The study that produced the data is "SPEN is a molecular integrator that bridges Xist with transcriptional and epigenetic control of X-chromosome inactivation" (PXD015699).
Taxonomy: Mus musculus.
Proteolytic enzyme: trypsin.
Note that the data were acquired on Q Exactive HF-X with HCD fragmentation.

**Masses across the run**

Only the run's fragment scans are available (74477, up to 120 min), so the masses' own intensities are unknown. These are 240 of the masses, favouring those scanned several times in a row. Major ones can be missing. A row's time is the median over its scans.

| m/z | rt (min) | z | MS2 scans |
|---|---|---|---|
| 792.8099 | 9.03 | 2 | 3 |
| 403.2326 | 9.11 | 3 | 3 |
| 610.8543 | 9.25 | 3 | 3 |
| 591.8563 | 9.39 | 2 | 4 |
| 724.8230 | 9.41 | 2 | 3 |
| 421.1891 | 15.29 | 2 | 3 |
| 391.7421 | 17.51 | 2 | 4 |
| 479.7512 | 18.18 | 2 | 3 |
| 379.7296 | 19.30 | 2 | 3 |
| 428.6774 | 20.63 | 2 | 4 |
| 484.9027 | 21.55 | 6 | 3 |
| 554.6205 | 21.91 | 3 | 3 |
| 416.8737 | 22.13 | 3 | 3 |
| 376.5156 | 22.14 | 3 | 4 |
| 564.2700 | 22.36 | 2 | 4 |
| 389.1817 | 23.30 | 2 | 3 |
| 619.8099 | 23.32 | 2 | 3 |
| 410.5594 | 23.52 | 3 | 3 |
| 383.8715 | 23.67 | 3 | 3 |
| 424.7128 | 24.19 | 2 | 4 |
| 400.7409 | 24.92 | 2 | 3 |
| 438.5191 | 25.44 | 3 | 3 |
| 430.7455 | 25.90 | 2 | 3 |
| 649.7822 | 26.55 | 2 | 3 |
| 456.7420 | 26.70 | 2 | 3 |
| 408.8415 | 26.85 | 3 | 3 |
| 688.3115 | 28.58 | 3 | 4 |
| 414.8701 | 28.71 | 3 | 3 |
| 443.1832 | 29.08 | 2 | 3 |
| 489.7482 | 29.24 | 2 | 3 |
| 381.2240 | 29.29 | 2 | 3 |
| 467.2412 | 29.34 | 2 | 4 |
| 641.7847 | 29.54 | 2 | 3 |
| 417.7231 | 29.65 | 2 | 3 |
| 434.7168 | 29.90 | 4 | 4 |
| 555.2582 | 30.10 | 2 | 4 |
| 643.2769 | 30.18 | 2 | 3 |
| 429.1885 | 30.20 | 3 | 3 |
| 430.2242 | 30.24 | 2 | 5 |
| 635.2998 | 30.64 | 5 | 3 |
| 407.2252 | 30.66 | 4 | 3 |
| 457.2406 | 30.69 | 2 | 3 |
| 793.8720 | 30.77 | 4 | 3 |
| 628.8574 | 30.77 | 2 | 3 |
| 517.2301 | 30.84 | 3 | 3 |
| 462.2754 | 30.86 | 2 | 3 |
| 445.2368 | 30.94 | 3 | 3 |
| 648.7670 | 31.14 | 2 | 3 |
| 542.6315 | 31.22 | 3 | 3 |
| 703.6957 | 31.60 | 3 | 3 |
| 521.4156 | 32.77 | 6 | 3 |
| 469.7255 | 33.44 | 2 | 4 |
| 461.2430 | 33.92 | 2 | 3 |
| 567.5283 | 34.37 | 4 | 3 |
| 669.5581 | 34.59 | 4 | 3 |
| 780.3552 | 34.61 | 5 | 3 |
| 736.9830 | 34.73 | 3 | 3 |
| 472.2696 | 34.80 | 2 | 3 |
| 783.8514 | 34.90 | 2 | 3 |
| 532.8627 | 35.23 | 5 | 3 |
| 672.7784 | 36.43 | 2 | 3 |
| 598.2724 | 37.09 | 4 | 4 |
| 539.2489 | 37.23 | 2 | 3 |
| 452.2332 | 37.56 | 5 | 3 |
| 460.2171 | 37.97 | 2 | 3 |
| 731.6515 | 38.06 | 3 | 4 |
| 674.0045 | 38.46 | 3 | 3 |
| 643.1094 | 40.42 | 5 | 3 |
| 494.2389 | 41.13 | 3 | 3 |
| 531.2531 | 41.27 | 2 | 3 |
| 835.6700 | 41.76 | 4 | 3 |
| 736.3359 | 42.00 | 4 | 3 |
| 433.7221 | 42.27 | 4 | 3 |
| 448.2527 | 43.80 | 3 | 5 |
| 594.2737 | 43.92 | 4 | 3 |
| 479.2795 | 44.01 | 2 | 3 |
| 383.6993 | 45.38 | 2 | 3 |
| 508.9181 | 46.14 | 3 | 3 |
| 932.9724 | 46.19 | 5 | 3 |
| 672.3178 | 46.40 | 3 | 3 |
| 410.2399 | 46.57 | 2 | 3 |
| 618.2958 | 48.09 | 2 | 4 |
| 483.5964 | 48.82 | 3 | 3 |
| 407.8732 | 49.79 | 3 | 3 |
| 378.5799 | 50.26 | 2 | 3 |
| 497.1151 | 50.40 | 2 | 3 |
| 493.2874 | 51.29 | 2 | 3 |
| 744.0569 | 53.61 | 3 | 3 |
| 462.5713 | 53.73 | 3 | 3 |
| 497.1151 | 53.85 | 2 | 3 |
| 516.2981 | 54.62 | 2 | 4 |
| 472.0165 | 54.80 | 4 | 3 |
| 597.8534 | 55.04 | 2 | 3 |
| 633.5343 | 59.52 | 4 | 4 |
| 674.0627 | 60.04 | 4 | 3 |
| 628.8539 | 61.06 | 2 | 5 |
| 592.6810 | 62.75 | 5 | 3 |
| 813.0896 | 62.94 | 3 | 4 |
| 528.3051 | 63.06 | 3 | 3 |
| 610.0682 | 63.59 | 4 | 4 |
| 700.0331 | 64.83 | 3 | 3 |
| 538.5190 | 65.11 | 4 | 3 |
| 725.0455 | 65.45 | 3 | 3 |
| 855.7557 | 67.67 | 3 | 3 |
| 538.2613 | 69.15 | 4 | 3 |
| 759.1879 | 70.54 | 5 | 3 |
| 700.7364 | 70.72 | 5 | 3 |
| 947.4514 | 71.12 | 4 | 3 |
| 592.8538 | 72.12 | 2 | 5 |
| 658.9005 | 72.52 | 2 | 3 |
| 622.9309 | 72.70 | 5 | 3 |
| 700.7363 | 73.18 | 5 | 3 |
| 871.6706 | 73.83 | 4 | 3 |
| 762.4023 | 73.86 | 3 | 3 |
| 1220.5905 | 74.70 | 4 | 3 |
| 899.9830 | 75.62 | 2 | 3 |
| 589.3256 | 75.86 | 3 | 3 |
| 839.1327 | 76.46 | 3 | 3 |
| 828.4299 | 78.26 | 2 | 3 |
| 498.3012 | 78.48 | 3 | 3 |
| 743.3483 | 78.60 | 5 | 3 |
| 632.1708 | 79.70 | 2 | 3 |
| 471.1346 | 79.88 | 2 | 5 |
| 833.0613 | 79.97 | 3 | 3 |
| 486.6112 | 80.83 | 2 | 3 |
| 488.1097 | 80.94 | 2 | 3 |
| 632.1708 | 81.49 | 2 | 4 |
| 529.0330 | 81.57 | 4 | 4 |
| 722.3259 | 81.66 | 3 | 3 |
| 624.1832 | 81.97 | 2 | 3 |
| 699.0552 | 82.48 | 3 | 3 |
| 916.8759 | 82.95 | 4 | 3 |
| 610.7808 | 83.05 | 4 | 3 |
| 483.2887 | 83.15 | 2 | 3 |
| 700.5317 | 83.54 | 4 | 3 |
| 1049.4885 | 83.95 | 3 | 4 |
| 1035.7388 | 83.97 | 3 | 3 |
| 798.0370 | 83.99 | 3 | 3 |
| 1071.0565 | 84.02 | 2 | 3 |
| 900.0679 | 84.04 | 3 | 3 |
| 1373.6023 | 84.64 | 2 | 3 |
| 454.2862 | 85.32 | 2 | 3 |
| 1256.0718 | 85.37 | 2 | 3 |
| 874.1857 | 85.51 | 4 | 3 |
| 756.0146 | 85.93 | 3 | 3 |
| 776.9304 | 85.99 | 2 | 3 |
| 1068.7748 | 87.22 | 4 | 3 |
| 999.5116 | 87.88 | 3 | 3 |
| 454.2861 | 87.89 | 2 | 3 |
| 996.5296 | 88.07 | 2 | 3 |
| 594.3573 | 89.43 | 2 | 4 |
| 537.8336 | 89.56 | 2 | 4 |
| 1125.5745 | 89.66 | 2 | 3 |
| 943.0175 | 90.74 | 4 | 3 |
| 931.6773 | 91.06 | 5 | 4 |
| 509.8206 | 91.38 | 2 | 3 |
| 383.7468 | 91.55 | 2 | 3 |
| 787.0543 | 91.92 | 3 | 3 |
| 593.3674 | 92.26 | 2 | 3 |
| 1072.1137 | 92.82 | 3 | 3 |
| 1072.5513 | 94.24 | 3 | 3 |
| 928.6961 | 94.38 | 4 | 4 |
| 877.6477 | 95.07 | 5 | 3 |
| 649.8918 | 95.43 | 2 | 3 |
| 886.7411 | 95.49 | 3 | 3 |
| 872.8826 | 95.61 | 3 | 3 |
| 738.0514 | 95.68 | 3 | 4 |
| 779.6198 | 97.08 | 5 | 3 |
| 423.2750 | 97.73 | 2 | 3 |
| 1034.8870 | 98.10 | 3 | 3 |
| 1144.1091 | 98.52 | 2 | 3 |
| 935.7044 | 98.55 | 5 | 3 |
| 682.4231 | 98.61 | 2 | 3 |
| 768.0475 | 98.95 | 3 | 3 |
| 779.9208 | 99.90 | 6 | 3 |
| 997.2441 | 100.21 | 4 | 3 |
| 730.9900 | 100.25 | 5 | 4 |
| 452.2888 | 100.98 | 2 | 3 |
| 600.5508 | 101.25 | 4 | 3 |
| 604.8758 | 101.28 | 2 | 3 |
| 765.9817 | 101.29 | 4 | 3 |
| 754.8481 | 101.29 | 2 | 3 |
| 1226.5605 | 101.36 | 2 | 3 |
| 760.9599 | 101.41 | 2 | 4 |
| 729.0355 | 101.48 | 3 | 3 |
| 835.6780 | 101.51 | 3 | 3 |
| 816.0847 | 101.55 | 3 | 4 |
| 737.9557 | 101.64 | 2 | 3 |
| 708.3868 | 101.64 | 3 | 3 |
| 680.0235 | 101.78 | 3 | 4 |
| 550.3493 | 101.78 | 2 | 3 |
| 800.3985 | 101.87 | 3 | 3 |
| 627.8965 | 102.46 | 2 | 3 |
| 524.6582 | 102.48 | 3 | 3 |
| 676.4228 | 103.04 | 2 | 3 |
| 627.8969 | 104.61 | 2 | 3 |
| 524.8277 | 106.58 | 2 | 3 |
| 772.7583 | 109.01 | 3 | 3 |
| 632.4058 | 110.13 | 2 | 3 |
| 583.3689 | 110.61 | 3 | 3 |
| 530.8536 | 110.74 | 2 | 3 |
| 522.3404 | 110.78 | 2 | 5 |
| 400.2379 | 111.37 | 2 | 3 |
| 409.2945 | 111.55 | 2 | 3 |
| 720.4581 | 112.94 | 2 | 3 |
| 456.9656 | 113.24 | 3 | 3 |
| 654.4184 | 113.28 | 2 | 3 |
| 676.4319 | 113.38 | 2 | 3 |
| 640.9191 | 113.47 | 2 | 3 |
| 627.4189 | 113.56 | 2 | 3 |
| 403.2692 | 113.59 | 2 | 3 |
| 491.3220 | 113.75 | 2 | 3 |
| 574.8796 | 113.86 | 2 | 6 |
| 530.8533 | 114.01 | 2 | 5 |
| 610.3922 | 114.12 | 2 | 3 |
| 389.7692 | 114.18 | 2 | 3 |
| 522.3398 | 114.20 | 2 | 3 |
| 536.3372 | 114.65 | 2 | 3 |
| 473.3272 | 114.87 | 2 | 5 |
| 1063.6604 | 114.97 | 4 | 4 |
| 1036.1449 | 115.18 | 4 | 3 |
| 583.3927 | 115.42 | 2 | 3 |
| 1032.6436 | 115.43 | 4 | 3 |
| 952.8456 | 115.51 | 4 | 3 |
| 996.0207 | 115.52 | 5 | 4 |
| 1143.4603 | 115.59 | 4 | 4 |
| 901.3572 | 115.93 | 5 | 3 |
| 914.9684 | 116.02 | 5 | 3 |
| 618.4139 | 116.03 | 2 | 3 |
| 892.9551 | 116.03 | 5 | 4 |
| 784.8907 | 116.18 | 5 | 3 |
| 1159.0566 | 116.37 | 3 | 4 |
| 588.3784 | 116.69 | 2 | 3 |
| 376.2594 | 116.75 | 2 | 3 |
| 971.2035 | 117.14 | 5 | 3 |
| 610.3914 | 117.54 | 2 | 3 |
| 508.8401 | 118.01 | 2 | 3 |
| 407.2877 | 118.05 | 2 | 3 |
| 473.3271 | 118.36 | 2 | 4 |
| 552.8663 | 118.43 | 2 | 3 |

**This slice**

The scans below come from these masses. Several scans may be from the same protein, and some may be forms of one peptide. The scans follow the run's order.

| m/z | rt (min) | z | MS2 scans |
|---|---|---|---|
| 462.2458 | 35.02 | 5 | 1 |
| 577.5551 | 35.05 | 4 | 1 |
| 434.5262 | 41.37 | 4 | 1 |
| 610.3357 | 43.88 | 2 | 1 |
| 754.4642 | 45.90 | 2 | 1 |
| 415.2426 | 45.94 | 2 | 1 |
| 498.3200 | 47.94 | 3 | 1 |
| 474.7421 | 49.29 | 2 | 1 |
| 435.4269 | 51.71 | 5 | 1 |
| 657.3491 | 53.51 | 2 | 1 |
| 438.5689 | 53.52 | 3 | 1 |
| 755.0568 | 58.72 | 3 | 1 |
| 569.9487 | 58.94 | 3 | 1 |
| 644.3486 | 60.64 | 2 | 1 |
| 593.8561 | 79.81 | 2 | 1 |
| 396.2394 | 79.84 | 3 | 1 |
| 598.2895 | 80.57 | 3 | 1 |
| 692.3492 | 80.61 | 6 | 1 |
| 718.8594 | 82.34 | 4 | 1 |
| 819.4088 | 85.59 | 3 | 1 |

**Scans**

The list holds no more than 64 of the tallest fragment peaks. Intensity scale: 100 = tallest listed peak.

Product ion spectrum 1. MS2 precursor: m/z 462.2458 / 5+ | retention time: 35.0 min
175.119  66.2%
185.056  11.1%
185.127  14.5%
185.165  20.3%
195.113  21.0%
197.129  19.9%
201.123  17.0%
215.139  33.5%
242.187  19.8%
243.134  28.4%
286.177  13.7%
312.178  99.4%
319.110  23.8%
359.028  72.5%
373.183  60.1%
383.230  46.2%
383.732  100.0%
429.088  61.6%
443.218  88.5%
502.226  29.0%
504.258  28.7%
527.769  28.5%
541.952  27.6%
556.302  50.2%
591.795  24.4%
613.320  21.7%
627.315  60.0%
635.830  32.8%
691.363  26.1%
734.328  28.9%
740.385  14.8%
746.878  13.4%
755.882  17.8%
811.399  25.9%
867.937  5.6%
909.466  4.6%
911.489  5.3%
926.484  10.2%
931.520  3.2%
Fragment matches: 175.119 -> y1+; 197.129 -> internal-PV; 215.139 -> internal-EI-CO; 243.134 -> internal-EI; 312.178 -> y2+; 373.183 -> b3+; 443.218 -> y3+; 502.226 -> b4+; 504.258 -> b13+++; 527.769 -> b9++; 541.952 -> b14+++; 556.302 -> y4+; 591.795 -> b10++; 627.315 -> b11++; 691.363 -> b12++; 746.878 -> b13-H2O++; 755.882 -> b13++; 867.937 -> b15-NH3++; 909.466 -> y7-NH3+; 926.484 -> y7+
Leading candidate: RTDEPVRAEQAKEIQLMHR
Probability: 99%
Protein: LLGL scribble cell polarity complex component 2 (Llgl2, Q3TJ91)

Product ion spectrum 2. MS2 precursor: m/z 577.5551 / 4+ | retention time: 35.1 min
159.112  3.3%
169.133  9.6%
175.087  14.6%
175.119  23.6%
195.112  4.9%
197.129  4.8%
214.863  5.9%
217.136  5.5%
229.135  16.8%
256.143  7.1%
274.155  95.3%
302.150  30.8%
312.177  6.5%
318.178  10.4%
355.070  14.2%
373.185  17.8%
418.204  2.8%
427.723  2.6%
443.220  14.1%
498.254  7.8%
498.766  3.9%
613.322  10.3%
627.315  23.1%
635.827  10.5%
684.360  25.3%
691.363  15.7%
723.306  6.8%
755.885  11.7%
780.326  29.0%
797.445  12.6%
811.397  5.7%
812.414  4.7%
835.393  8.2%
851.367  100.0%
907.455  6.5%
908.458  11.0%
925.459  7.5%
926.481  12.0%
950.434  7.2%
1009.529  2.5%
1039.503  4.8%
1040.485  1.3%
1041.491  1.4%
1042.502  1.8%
Same neutral mass as scan 1, in a different charge state and at about the same time. The peaks in common include scan 1's b3+, b11++, b12++, b13++, y1+, y2+, y3+ and y7+.
Fragment matches: 175.119 -> y1+; 312.177 -> y2+; 373.185 -> b3+; 427.723 -> b7++; 443.220 -> y3+; 627.315 -> b11++; 684.360 -> y5+; 691.363 -> b12++; 755.885 -> b13++; 797.445 -> y6+; 908.458 -> b8-NH3+; 926.481 -> y7+
Leading candidate: RTDEPVRAEQAKEIQLMHR
Probability: 99%
Protein: LLGL scribble cell polarity complex component 2 (Llgl2, Q3TJ91)

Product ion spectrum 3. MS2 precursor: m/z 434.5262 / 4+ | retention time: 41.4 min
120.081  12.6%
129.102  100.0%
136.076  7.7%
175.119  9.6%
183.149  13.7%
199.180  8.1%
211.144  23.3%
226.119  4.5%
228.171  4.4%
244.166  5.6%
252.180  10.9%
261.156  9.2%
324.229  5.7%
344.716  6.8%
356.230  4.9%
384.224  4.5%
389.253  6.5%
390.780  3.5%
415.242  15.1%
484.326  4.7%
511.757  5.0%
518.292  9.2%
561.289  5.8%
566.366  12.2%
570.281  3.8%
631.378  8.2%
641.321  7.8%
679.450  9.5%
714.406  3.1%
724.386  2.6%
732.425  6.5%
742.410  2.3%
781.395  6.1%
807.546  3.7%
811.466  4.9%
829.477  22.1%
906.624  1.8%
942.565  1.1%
Fragment matches: 129.102 -> y1-H2O+; 211.144 -> b2-NH3+; 228.171 -> b2+; 261.156 -> y2+; 324.229 -> internal-PLI; 356.230 -> internal-KGGL; 389.253 -> y3+; 415.242 -> y7++; 518.292 -> y4+; 566.366 -> b6-NH3+; 631.378 -> y5+; 732.425 -> y6+; 811.466 -> y7-H2O+; 829.477 -> y7+; 942.565 -> y8+
Leading candidate: VKGGLKPLIPTLEKNK
Probability: 99%
Protein: Pumilio homolog 3 (Pum3, Q8BKS9)

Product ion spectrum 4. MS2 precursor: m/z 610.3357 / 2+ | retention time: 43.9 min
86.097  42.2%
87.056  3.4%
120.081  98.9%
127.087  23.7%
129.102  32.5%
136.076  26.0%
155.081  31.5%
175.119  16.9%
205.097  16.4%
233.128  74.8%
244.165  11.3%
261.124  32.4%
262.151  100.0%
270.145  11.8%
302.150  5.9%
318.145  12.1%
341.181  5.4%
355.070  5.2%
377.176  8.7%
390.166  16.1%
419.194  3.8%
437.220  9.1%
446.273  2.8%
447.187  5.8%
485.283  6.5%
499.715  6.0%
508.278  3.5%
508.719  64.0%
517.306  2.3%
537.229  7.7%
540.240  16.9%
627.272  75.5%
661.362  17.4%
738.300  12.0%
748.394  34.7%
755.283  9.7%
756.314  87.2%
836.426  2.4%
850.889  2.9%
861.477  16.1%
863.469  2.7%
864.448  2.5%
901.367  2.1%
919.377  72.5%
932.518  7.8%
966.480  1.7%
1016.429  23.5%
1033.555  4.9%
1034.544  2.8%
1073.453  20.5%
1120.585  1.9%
Fragment matches: 86.097 -> Imm-L/I; 175.119 -> y1+; 270.145 -> b3-H2O+; 341.181 -> b4-H2O+; 446.273 -> y4+; 508.278 -> y11-H2O++; 517.306 -> y5+; 661.362 -> y7+; 748.394 -> y8+; 861.477 -> y9+; 932.518 -> y10+; 1033.555 -> y11+; 1120.585 -> y12+
Leading candidate: VSTALSGSALTGR
Probability: 99%
Protein: GATOR2 complex protein WDR24 (Wdr24, Q8CFJ9)
Further peaks fit a co-eluting peptide: FGPYESYDSR (2+, m/z 610.76): 205.097 -> b2+; 262.151 -> y2+; 302.150 -> b3+; 377.176 -> y3+; 540.240 -> y4+; 627.272 -> y5+; 756.314 -> y6+; 919.377 -> y7+; 1016.429 -> y8+; 1073.453 -> y9+

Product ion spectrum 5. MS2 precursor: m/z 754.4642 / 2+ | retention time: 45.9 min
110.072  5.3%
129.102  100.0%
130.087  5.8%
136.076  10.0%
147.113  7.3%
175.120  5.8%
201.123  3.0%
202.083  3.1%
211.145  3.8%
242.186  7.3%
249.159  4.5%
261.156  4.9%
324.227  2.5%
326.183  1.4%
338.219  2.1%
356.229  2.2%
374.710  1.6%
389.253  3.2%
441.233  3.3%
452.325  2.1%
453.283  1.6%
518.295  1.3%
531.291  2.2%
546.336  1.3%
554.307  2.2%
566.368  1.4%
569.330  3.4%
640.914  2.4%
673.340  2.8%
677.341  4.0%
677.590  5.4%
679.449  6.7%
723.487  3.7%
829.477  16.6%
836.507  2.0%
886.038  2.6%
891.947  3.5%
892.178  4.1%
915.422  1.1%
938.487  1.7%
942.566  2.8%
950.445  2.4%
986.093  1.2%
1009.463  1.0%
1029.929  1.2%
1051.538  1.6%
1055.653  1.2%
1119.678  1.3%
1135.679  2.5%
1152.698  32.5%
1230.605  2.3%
Relative to scan 3, the neutral mass is about 227.16 Da lighter. Shared peaks include that scan's y2+, y3+, y4+, y7+ and y8+.
Fragment matches: 129.102 -> y1-H2O+; 130.087 -> y1-NH3+; 147.113 -> y1+; 261.156 -> y2+; 324.227 -> internal-PLI; 338.219 -> b4-H2O+; 356.229 -> b4+; 389.253 -> y3+; 441.233 -> internal-PTLE; 452.325 -> internal-LKPL; 453.283 -> b5+; 518.295 -> y4+; 566.368 -> b6+; 569.330 -> internal-PTLEK; 679.449 -> b7+; 829.477 -> y7+; 942.566 -> y8+; 1055.653 -> y9+; 1119.678 -> b11+; 1135.679 -> y10-NH3+; 1152.698 -> y10+
Leading candidate: GGLKPLIPTLEKNK
Probability: 99%
Protein: Pumilio homolog 3 (Pum3, Q8BKS9)

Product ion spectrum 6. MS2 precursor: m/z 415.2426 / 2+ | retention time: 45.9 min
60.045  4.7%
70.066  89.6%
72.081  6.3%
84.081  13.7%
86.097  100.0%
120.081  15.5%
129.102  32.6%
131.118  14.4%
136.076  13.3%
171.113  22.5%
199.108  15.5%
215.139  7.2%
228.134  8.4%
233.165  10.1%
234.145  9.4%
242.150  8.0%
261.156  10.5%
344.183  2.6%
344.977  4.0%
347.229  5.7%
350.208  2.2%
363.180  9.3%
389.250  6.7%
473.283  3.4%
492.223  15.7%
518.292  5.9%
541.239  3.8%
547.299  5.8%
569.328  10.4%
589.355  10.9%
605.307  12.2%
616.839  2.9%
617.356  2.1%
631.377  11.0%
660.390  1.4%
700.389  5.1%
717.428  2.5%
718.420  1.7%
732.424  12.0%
Against scan 5, the neutral mass is about 678.44 Da lighter. Recurring here: scan 5's y2+, y3+ and y4+.
Fragment matches: 70.066 -> Imm-P; 84.081 -> Imm-K-NH3; 86.097 -> Imm-L/I; 129.102 -> y1-H2O+; 171.113 -> a2+; 199.108 -> b2+; 215.139 -> internal-TL; 261.156 -> y2+; 344.183 -> internal-TLE; 389.250 -> y3+; 518.292 -> y4+; 569.328 -> b5+; 631.377 -> y5+; 732.424 -> y6+
Leading candidate: PTLEKNK
Probability: 98%
Protein: Pumilio homolog 3 (Pum3, Q8BKS9)

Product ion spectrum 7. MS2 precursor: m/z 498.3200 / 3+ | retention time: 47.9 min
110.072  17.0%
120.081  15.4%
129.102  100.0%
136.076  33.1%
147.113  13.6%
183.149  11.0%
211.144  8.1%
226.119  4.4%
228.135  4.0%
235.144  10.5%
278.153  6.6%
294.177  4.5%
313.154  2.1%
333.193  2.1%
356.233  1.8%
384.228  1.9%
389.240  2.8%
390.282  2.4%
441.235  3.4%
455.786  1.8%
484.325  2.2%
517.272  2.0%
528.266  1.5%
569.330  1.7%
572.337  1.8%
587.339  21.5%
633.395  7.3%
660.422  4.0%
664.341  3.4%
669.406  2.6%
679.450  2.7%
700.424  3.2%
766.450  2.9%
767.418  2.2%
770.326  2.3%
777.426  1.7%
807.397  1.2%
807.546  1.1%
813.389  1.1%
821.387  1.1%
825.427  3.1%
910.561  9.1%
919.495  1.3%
Relative to scan 3, the neutral mass is about 242.14 Da lighter. Shifted by that mass, divided by the ion's charge: that scan's y3+ to 147.113 (y1+ here), y5+ to 389.240 (y3+ here), y7+ to 587.339 (y5+ here), y7++ to 294.177 (y5++ here), y8+ to 700.424 (y6+ here).
Fragment matches: 129.102 -> y1-H2O+; 147.113 -> y1+; 211.144 -> b2-NH3+; 228.135 -> internal-GGL; 294.177 -> y5++; 389.240 -> y3+; 441.235 -> internal-PTLE; 455.786 -> y8++; 569.330 -> y5-H2O+; 587.339 -> y5+; 633.395 -> y12++; 700.424 -> y6+; 910.561 -> y8+
Leading candidate: VKGGLKPLIPTLEK
Probability: 90%
Protein: Pumilio homolog 3 (Pum3, Q8BKS9)

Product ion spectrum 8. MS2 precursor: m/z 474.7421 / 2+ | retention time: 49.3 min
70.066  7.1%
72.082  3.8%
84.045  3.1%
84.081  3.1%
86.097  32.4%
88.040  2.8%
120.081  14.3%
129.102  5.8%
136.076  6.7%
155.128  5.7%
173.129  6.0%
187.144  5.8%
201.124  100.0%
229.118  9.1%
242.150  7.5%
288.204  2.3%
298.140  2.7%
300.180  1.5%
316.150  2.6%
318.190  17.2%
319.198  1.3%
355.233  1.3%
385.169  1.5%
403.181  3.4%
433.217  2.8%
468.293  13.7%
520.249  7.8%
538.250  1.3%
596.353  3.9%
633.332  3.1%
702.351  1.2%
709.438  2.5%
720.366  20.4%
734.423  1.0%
Fragment matches: 86.097 -> Imm-L/I; 88.040 -> a1+; 136.076 -> Imm-Y; 155.128 -> y1+; 201.124 -> a2+; 229.118 -> b2+; 298.140 -> b3-H2O+; 300.180 -> y2-H2O+; 316.150 -> b3+; 318.190 -> y2+; 403.181 -> internal-SLDS; 520.249 -> y4+; 633.332 -> y5+; 702.351 -> y6-H2O+; 720.366 -> y6+
Leading candidate: DISLDSYK[Label:13C(6)15N(2)]
Probability: 95%
Protein: LEK1 (Cenpf, Q155P7)

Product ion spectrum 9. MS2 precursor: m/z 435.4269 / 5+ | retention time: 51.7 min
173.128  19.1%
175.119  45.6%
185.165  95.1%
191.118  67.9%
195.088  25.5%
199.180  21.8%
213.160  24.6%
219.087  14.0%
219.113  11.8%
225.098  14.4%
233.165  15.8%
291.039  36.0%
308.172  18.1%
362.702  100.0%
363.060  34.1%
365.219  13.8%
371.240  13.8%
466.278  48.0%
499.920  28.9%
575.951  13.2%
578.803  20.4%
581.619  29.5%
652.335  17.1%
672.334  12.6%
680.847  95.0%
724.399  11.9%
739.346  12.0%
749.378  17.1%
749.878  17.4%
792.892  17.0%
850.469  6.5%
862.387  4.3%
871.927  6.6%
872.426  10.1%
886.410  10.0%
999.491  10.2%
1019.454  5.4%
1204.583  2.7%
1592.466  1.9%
Fragment matches: 175.119 -> y1+; 185.165 -> a2+; 191.118 -> internal-AF-CO; 195.088 -> internal-HG; 213.160 -> b2+; 219.113 -> internal-AF; 225.098 -> internal-SH; 362.702 -> y5++; 499.920 -> y12+++; 578.803 -> y9++; 581.619 -> y15+++; 652.335 -> y10++; 672.334 -> y11-NH3++; 680.847 -> y11++; 724.399 -> y5+; 749.378 -> y12++; 749.878 -> y12++ 13C; 792.892 -> y13++; 871.927 -> y15++; 872.426 -> y15++ 13C
Leading candidate: LVAFGTSHGFGLFDHQQRR
Probability: 99%
Protein: LLGL scribble cell polarity complex component 2 (Llgl2, Q3TJ91)
Further peaks fit a co-eluting peptide: IGHIFWENYK (3+, m/z 436.22): 308.172 -> b3+; 739.346 -> y5+; 886.410 -> y6+; 999.491 -> y7+

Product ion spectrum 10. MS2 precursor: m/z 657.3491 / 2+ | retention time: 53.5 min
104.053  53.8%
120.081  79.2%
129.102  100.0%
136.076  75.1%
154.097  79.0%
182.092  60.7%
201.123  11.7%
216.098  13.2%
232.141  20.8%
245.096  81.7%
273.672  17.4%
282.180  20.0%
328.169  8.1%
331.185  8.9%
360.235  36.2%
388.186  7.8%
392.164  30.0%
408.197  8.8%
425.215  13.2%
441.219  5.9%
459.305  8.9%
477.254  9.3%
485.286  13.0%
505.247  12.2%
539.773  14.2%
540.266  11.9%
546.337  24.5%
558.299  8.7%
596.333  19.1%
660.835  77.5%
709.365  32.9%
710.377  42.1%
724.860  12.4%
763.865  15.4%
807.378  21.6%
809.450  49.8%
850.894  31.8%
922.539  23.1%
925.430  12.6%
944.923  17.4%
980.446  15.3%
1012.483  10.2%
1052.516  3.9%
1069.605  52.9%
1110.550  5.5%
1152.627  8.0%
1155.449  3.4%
Fragment matches: 104.053 -> Imm-M; 120.081 -> Imm-F; 245.096 -> b2+; 282.180 -> y2+; 392.164 -> b3+; 408.197 -> internal-M[Oxidation]FI; 477.254 -> a4+; 505.247 -> b4+; 596.333 -> y5+; 710.377 -> y6+; 809.450 -> y7+; 922.539 -> y8+; 1069.605 -> y9+
Leading candidate: PM[Oxidation]FIVNTNVPR[Label:13C(6)15N(4)]
Probability: 95%
Not ruled out: P[Oxidation]MFIVNTNVPR[Label:13C(6)15N(4)], 5%
Too few site-determining ions to place the modification firmly.
Protein: Macrophage migration inhibitory factor (Mif, P34884)

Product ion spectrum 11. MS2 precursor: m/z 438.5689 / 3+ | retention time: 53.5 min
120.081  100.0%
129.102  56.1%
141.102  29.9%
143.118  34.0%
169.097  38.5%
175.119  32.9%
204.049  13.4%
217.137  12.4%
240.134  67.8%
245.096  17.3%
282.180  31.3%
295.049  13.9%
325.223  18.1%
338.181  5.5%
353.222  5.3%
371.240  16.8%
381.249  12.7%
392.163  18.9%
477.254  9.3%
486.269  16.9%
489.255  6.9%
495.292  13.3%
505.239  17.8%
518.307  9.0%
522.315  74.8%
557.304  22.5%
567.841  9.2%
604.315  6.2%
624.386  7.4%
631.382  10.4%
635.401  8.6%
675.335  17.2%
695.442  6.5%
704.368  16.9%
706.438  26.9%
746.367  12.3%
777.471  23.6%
The same neutral mass as scan 10, at another charge and at about the same time. Recurring here: scan 10's b2+, b3+ and y2+.
Fragment matches: 120.081 -> Imm-F; 245.096 -> b2+; 282.180 -> y2+; 381.249 -> y3+; 392.163 -> b3+; 495.292 -> y4+; 604.315 -> b5+
Leading candidate: PM[Oxidation]FIVNTNVPR[Label:13C(6)15N(4)]
Probability: 85%
Not ruled out: P[Oxidation]MFIVNTNVPR[Label:13C(6)15N(4)], 5%
Too few site-determining ions to place the modification firmly.
Protein: Macrophage migration inhibitory factor (Mif, P34884)

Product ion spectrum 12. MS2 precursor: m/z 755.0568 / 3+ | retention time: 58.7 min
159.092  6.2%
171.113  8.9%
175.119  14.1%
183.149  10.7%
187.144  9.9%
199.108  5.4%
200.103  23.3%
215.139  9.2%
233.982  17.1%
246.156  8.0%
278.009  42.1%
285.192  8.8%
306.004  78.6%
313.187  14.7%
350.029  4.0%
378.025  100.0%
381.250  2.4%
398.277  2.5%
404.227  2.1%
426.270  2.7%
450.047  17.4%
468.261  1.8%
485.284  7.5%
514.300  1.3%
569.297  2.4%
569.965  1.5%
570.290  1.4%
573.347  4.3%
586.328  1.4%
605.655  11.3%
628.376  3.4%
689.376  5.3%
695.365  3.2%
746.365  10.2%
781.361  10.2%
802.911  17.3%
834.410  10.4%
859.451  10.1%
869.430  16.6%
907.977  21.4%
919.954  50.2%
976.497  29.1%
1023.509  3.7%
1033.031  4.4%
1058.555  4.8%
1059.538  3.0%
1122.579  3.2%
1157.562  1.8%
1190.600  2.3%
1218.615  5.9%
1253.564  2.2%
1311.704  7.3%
Fragment matches: 175.119 -> y1+; 200.103 -> b2+; 246.156 -> y2+; 285.192 -> a3+; 313.187 -> b3+; 570.290 -> b5+; 746.365 -> b12++
Leading candidate: AQLQEELRQEHERELQAR
Probability: 90%
Protein: Ninein (Nin, Q61043)

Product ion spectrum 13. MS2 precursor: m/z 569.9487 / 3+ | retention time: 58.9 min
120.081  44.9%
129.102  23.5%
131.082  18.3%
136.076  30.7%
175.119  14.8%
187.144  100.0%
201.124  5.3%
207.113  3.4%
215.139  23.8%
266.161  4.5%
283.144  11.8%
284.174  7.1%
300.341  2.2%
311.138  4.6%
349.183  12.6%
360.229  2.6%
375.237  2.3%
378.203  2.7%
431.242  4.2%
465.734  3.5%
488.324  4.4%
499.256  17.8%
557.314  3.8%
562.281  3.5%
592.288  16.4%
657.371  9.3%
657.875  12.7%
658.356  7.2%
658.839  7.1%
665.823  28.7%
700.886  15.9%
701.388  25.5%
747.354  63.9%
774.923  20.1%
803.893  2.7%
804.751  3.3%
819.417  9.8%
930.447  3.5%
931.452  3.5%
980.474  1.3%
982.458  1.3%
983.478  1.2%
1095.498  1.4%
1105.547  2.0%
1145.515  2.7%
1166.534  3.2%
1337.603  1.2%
Fragment matches: 120.081 -> Imm-F; 136.076 -> Imm-Y; 175.119 -> y1+; 187.144 -> a2+; 215.139 -> b2+; 283.144 -> internal-YF-CO; 311.138 -> internal-YF; 349.183 -> y3+; 378.203 -> b3+; 499.256 -> y8++; 592.288 -> y10++; 665.823 -> y11++; 747.354 -> y12++; 803.893 -> y13++; 980.474 -> y8-NH3+; 1095.498 -> y9-NH3+; 1166.534 -> y10-NH3+
Leading candidate: TLYFADTYLRDSSR
Probability: 99%
Protein: LLGL scribble cell polarity complex component 2 (Llgl2, Q3TJ91)

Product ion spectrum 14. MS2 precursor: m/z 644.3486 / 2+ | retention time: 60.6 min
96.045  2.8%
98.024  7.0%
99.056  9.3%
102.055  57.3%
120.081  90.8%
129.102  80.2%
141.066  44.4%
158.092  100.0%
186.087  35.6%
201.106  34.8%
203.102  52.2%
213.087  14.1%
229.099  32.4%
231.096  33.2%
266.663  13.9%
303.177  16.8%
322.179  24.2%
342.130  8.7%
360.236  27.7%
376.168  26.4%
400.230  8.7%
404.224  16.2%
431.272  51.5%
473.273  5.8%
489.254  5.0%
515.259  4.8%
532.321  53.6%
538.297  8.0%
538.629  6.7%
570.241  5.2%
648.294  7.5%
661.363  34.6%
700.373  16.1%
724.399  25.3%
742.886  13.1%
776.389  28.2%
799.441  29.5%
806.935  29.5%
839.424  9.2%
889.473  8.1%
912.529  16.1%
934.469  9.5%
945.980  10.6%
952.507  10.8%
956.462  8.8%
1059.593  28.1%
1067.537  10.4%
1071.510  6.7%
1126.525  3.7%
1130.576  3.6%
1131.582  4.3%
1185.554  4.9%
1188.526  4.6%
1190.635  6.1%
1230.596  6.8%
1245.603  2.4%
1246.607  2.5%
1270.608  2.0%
Fragment matches: 120.081 -> Imm-F; 158.092 -> y1-NH3+; 201.106 -> a2+; 229.099 -> b2+; 376.168 -> b3+; 489.254 -> b4+; 700.373 -> y6+; 799.441 -> y7+; 912.529 -> y8+; 1059.593 -> y9+; 1190.635 -> y10+
Leading candidate: PMFIVNTNVPR
Probability: 99%
Protein: Macrophage migration inhibitory factor (Mif, P34884)

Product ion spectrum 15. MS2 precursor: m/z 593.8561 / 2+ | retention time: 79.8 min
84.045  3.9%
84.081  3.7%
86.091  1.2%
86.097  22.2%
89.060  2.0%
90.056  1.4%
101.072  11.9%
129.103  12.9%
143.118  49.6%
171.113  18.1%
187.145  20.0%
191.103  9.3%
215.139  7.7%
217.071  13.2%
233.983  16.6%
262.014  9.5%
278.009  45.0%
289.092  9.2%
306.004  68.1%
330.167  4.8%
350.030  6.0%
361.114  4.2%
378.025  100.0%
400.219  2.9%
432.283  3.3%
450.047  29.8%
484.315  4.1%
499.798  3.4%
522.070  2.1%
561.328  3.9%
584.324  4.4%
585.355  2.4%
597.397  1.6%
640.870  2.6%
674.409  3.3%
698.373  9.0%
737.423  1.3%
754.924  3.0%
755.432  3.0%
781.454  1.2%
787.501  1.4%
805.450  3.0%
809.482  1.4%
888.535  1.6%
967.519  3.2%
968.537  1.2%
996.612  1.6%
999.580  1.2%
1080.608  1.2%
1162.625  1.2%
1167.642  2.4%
Fragment matches: 84.045 -> Imm-E-H2O; 84.081 -> Imm-K-NH3; 86.097 -> Imm-L/I; 90.056 -> y1+; 101.072 -> Imm-Q; 143.118 -> a2+; 171.113 -> b2+; 191.103 -> y2+; 400.219 -> b4+; 432.283 -> y4+; 484.315 -> internal-LLEK; 499.798 -> y9-H2O++; 561.328 -> y5+; 674.409 -> y6+; 737.423 -> b7-H2O+; 755.432 -> b7+; 787.501 -> y7+; 888.535 -> y8+; 996.612 -> b9+; 999.580 -> y9-NH3+
Leading candidate: GIQTLLEKLTA
Probability: 99%
Protein: Pumilio homolog 3 (Pum3, Q8BKS9)

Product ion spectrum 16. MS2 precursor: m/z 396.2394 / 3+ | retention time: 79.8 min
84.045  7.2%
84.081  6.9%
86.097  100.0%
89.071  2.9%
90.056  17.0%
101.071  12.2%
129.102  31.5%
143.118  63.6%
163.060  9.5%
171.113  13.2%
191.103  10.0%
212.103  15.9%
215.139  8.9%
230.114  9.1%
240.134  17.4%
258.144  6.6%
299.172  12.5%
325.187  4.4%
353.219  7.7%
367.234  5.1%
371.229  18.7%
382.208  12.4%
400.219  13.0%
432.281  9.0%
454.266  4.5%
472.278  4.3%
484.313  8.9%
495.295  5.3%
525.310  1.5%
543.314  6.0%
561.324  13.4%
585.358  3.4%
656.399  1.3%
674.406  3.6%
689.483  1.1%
The same neutral mass as scan 15, in a different charge state and at about the same time. Recurring here: scan 15's b2+, b4+, y1+, y2+, y4+, y5+ and y6+.
Fragment matches: 84.045 -> Imm-E-H2O; 84.081 -> Imm-K-NH3; 86.097 -> Imm-L/I; 90.056 -> y1+; 101.071 -> Imm-Q; 143.118 -> a2+; 171.113 -> b2+; 191.103 -> y2+; 212.103 -> internal-QT-H2O; 215.139 -> internal-TL; 230.114 -> internal-QT; 240.134 -> internal-EK-H2O; 258.144 -> internal-EK; 299.172 -> b3+; 353.219 -> internal-LEK-H2O; 371.229 -> internal-LEK; 382.208 -> b4-H2O+; 400.219 -> b4+; 432.281 -> y4+; 472.278 -> internal-EKLT; 484.313 -> internal-LLEK; 495.295 -> b5-H2O+; 543.314 -> y5-H2O+; 561.324 -> y5+; 656.399 -> y6-H2O+; 674.406 -> y6+
Leading candidate: GIQTLLEKLTA
Probability: 99%
Protein: Pumilio homolog 3 (Pum3, Q8BKS9)

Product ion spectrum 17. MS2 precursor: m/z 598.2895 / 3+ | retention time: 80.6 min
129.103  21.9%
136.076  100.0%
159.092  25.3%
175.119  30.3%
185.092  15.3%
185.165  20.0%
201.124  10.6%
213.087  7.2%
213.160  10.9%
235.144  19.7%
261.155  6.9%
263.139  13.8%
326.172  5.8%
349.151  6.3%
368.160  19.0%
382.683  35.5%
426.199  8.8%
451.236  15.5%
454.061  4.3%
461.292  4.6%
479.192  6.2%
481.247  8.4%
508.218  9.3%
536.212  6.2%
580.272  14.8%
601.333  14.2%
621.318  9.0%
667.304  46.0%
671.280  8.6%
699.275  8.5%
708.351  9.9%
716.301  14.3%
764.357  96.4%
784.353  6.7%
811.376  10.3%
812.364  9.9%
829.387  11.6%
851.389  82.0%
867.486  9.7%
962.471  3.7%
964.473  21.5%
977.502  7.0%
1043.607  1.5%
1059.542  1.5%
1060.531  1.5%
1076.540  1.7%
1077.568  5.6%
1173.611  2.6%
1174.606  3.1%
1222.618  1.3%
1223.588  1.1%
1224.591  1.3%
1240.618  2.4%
Fragment matches: 136.076 -> Imm-Y; 175.119 -> y1+; 185.092 -> internal-SP; 201.124 -> internal-IS; 349.151 -> b3+; 368.160 -> internal-GFY; 382.683 -> y6++; 426.199 -> y7++; 481.247 -> internal-GFYL; 536.212 -> b5-NH3+; 580.272 -> y4+; 667.304 -> y5+; 699.275 -> b6-NH3+; 716.301 -> b6+; 764.357 -> y6+; 811.376 -> b7-H2O+; 812.364 -> b7-NH3+; 829.387 -> b7+; 851.389 -> y7+; 964.473 -> y8+; 1059.542 -> y9-H2O+; 1060.531 -> y9-NH3+; 1222.618 -> y10-H2O+; 1223.588 -> y10-NH3+; 1224.591 -> y10-NH3+ 13C; 1240.618 -> y10+
Leading candidate: YGQGFYLISPSEFER
Probability: 99%
Protein: LLGL scribble cell polarity complex component 2 (Llgl2, Q3TJ91)

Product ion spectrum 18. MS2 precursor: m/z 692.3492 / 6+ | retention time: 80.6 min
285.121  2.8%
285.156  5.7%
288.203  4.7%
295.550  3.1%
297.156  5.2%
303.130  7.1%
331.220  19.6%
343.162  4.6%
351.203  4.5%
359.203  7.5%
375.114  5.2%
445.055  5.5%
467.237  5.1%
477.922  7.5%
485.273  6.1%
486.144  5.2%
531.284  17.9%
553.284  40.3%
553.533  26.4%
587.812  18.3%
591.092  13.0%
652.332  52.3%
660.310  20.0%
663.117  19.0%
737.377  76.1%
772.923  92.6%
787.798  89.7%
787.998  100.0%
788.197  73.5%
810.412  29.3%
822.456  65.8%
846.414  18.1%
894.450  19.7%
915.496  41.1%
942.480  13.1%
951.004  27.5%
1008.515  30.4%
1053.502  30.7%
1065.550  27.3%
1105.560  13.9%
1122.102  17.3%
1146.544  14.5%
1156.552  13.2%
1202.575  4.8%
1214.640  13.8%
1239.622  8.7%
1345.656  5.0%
Fragment matches: 285.121 -> b3-H2O+; 303.130 -> b3+; 331.220 -> y2+; 343.162 -> internal-LND; 351.203 -> internal-PGPV; 375.114 -> internal-SDGD; 467.237 -> y8++; 477.922 -> y12+++; 587.812 -> y10++; 652.332 -> y11++; 772.923 -> y13++; 822.456 -> y14++; 915.496 -> y15++; 1065.550 -> y18++
Leading candidate: SQSDGDEKKPGPVMEHALLNDAWVLKEIQSTLEGDRR
Probability: 90%
Protein: LLGL scribble cell polarity complex component 2 (Llgl2, Q3TJ91)

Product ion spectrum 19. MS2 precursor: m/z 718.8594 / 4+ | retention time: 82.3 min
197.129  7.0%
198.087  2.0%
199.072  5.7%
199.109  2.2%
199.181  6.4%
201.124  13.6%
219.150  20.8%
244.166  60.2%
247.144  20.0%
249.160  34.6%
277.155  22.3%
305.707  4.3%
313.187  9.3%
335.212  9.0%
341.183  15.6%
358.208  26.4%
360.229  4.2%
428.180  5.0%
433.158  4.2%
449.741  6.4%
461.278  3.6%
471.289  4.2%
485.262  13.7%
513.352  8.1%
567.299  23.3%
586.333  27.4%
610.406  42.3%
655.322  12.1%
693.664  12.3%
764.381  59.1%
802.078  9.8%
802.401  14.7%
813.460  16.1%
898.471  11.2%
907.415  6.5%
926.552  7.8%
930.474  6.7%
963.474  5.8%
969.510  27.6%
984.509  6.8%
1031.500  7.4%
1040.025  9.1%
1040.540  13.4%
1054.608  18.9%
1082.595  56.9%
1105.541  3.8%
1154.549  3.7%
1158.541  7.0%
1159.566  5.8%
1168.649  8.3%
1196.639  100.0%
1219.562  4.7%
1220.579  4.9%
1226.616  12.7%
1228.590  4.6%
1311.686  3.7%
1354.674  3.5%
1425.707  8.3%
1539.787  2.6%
Fragment matches: 219.150 -> a2+; 247.144 -> b2+; 305.707 -> y5++; 360.229 -> b3+; 461.278 -> b4+; 513.352 -> y4+; 610.406 -> y5+; 1031.500 -> y18-NH3++; 1040.025 -> y18++; 1040.540 -> y8+; 1219.562 -> b11+; 1226.616 -> y10+; 1354.674 -> y11+; 1425.707 -> y12+
Leading candidate: VFLTDTDPSENLIAQGEDEWPPLRK picked at isotope +2
Probability: 80%
Not ruled out: VFLTDTDPSEN[Deamidated]LIAQGEDEWPPLRK picked at isotope +1, 10%
Deamidation and a 13C precursor both add about 1 Da.
Protein: LLGL scribble cell polarity complex component 2 (Llgl2, Q3TJ91)

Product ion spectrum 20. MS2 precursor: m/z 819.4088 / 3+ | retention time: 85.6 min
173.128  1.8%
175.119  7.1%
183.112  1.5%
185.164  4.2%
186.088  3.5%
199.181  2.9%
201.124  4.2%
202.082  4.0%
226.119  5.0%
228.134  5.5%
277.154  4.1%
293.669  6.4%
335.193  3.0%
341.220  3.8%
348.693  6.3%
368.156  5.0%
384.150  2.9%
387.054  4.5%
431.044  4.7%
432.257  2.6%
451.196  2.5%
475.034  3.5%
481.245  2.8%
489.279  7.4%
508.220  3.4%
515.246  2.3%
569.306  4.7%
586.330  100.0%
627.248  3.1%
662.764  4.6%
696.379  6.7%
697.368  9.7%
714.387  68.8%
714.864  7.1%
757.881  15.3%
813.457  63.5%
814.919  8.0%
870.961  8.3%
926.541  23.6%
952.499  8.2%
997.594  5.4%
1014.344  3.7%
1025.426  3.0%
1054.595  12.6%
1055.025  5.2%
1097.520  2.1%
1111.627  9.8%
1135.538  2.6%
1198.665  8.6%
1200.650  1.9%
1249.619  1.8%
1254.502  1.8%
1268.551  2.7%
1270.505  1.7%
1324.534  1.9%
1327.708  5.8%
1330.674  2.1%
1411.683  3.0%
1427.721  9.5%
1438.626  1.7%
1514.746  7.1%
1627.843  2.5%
Against scan 17, this peptide measures about 663.36 Da heavier. Shifted by that mass, divided by the ion's charge: that scan's y5+ to 1330.674 (y11+ here), y6+ to 1427.721 (y12+ here), y7+ to 1514.746 (y13+ here), y7++ to 757.881 (y13++ here), y8+ to 1627.843 (y14+ here).
Fragment matches: 335.193 -> y3+; 757.881 -> y13++; 870.961 -> y15++; 952.499 -> y16++; 1330.674 -> y11+; 1427.721 -> y12+; 1514.746 -> y13+; 1627.843 -> y14+
Leading candidate: YGQGFYLISPSEFERFSLSTK
Probability: 90%
Protein: LLGL scribble cell polarity complex component 2 (Llgl2, Q3TJ91)

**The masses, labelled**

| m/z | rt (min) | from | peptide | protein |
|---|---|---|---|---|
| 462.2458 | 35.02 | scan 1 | RTDEPVRAEQAKEIQLMHR | Llgl2 |
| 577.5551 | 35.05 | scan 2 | RTDEPVRAEQAKEIQLMHR | Llgl2 |
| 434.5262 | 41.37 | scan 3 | VKGGLKPLIPTLEKNK | Pum3 |
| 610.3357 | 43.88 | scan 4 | VSTALSGSALTGR | Wdr24 |
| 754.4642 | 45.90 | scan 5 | GGLKPLIPTLEKNK | Pum3 |
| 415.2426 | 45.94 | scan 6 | PTLEKNK | Pum3 |
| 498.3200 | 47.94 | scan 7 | VKGGLKPLIPTLEK | Pum3 |
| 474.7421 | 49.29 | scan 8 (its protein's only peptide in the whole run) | DISLDSYK[Label:13C(6)15N(2)] | Cenpf (rests on one peptide) |
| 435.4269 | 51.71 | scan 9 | LVAFGTSHGFGLFDHQQRR | Llgl2 |
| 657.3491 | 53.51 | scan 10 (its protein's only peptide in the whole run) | PM[Oxidation]FIVNTNVPR[Label:13C(6)15N(4)] (site uncertain) | Mif (rests on one peptide) |
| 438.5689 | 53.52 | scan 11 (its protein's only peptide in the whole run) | PM[Oxidation]FIVNTNVPR[Label:13C(6)15N(4)] (site uncertain) | Mif (rests on one peptide) |
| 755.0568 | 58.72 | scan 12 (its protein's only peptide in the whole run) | AQLQEELRQEHERELQAR | Nin (rests on one peptide) |
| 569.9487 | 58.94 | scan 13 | TLYFADTYLRDSSR | Llgl2 |
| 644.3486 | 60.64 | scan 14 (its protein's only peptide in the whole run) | PMFIVNTNVPR | Mif (rests on one peptide) |
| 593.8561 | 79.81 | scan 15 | GIQTLLEKLTA | Pum3 |
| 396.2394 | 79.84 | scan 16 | GIQTLLEKLTA | Pum3 |
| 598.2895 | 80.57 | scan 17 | YGQGFYLISPSEFER | Llgl2 |
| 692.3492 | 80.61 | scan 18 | SQSDGDEKKPGPVMEHALLNDAWVLKEIQSTLEGDRR | Llgl2 |
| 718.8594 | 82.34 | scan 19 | VFLTDTDPSENLIAQGEDEWPPLRK picked at isotope +2 (uncertain) | Llgl2 |
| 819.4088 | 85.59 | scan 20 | YGQGFYLISPSEFERFSLSTK | Llgl2 |

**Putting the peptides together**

- Scans 1, 2, 9, 13, 17, 18, 19 and 20: 7 peptides of LLGL scribble cell polarity complex component 2 (Llgl2, Q3TJ91). These scans cover residues 468-492, 602-620, 717-730, 757-775, 908-928 and 969-1005 of its 1027 residues.
- Scans 3, 5, 6, 7, 15 and 16: 5 peptides of Pumilio homolog 3 (Pum3, Q8BKS9). These scans cover residues 617-632 and 637-647 of its 647 residues.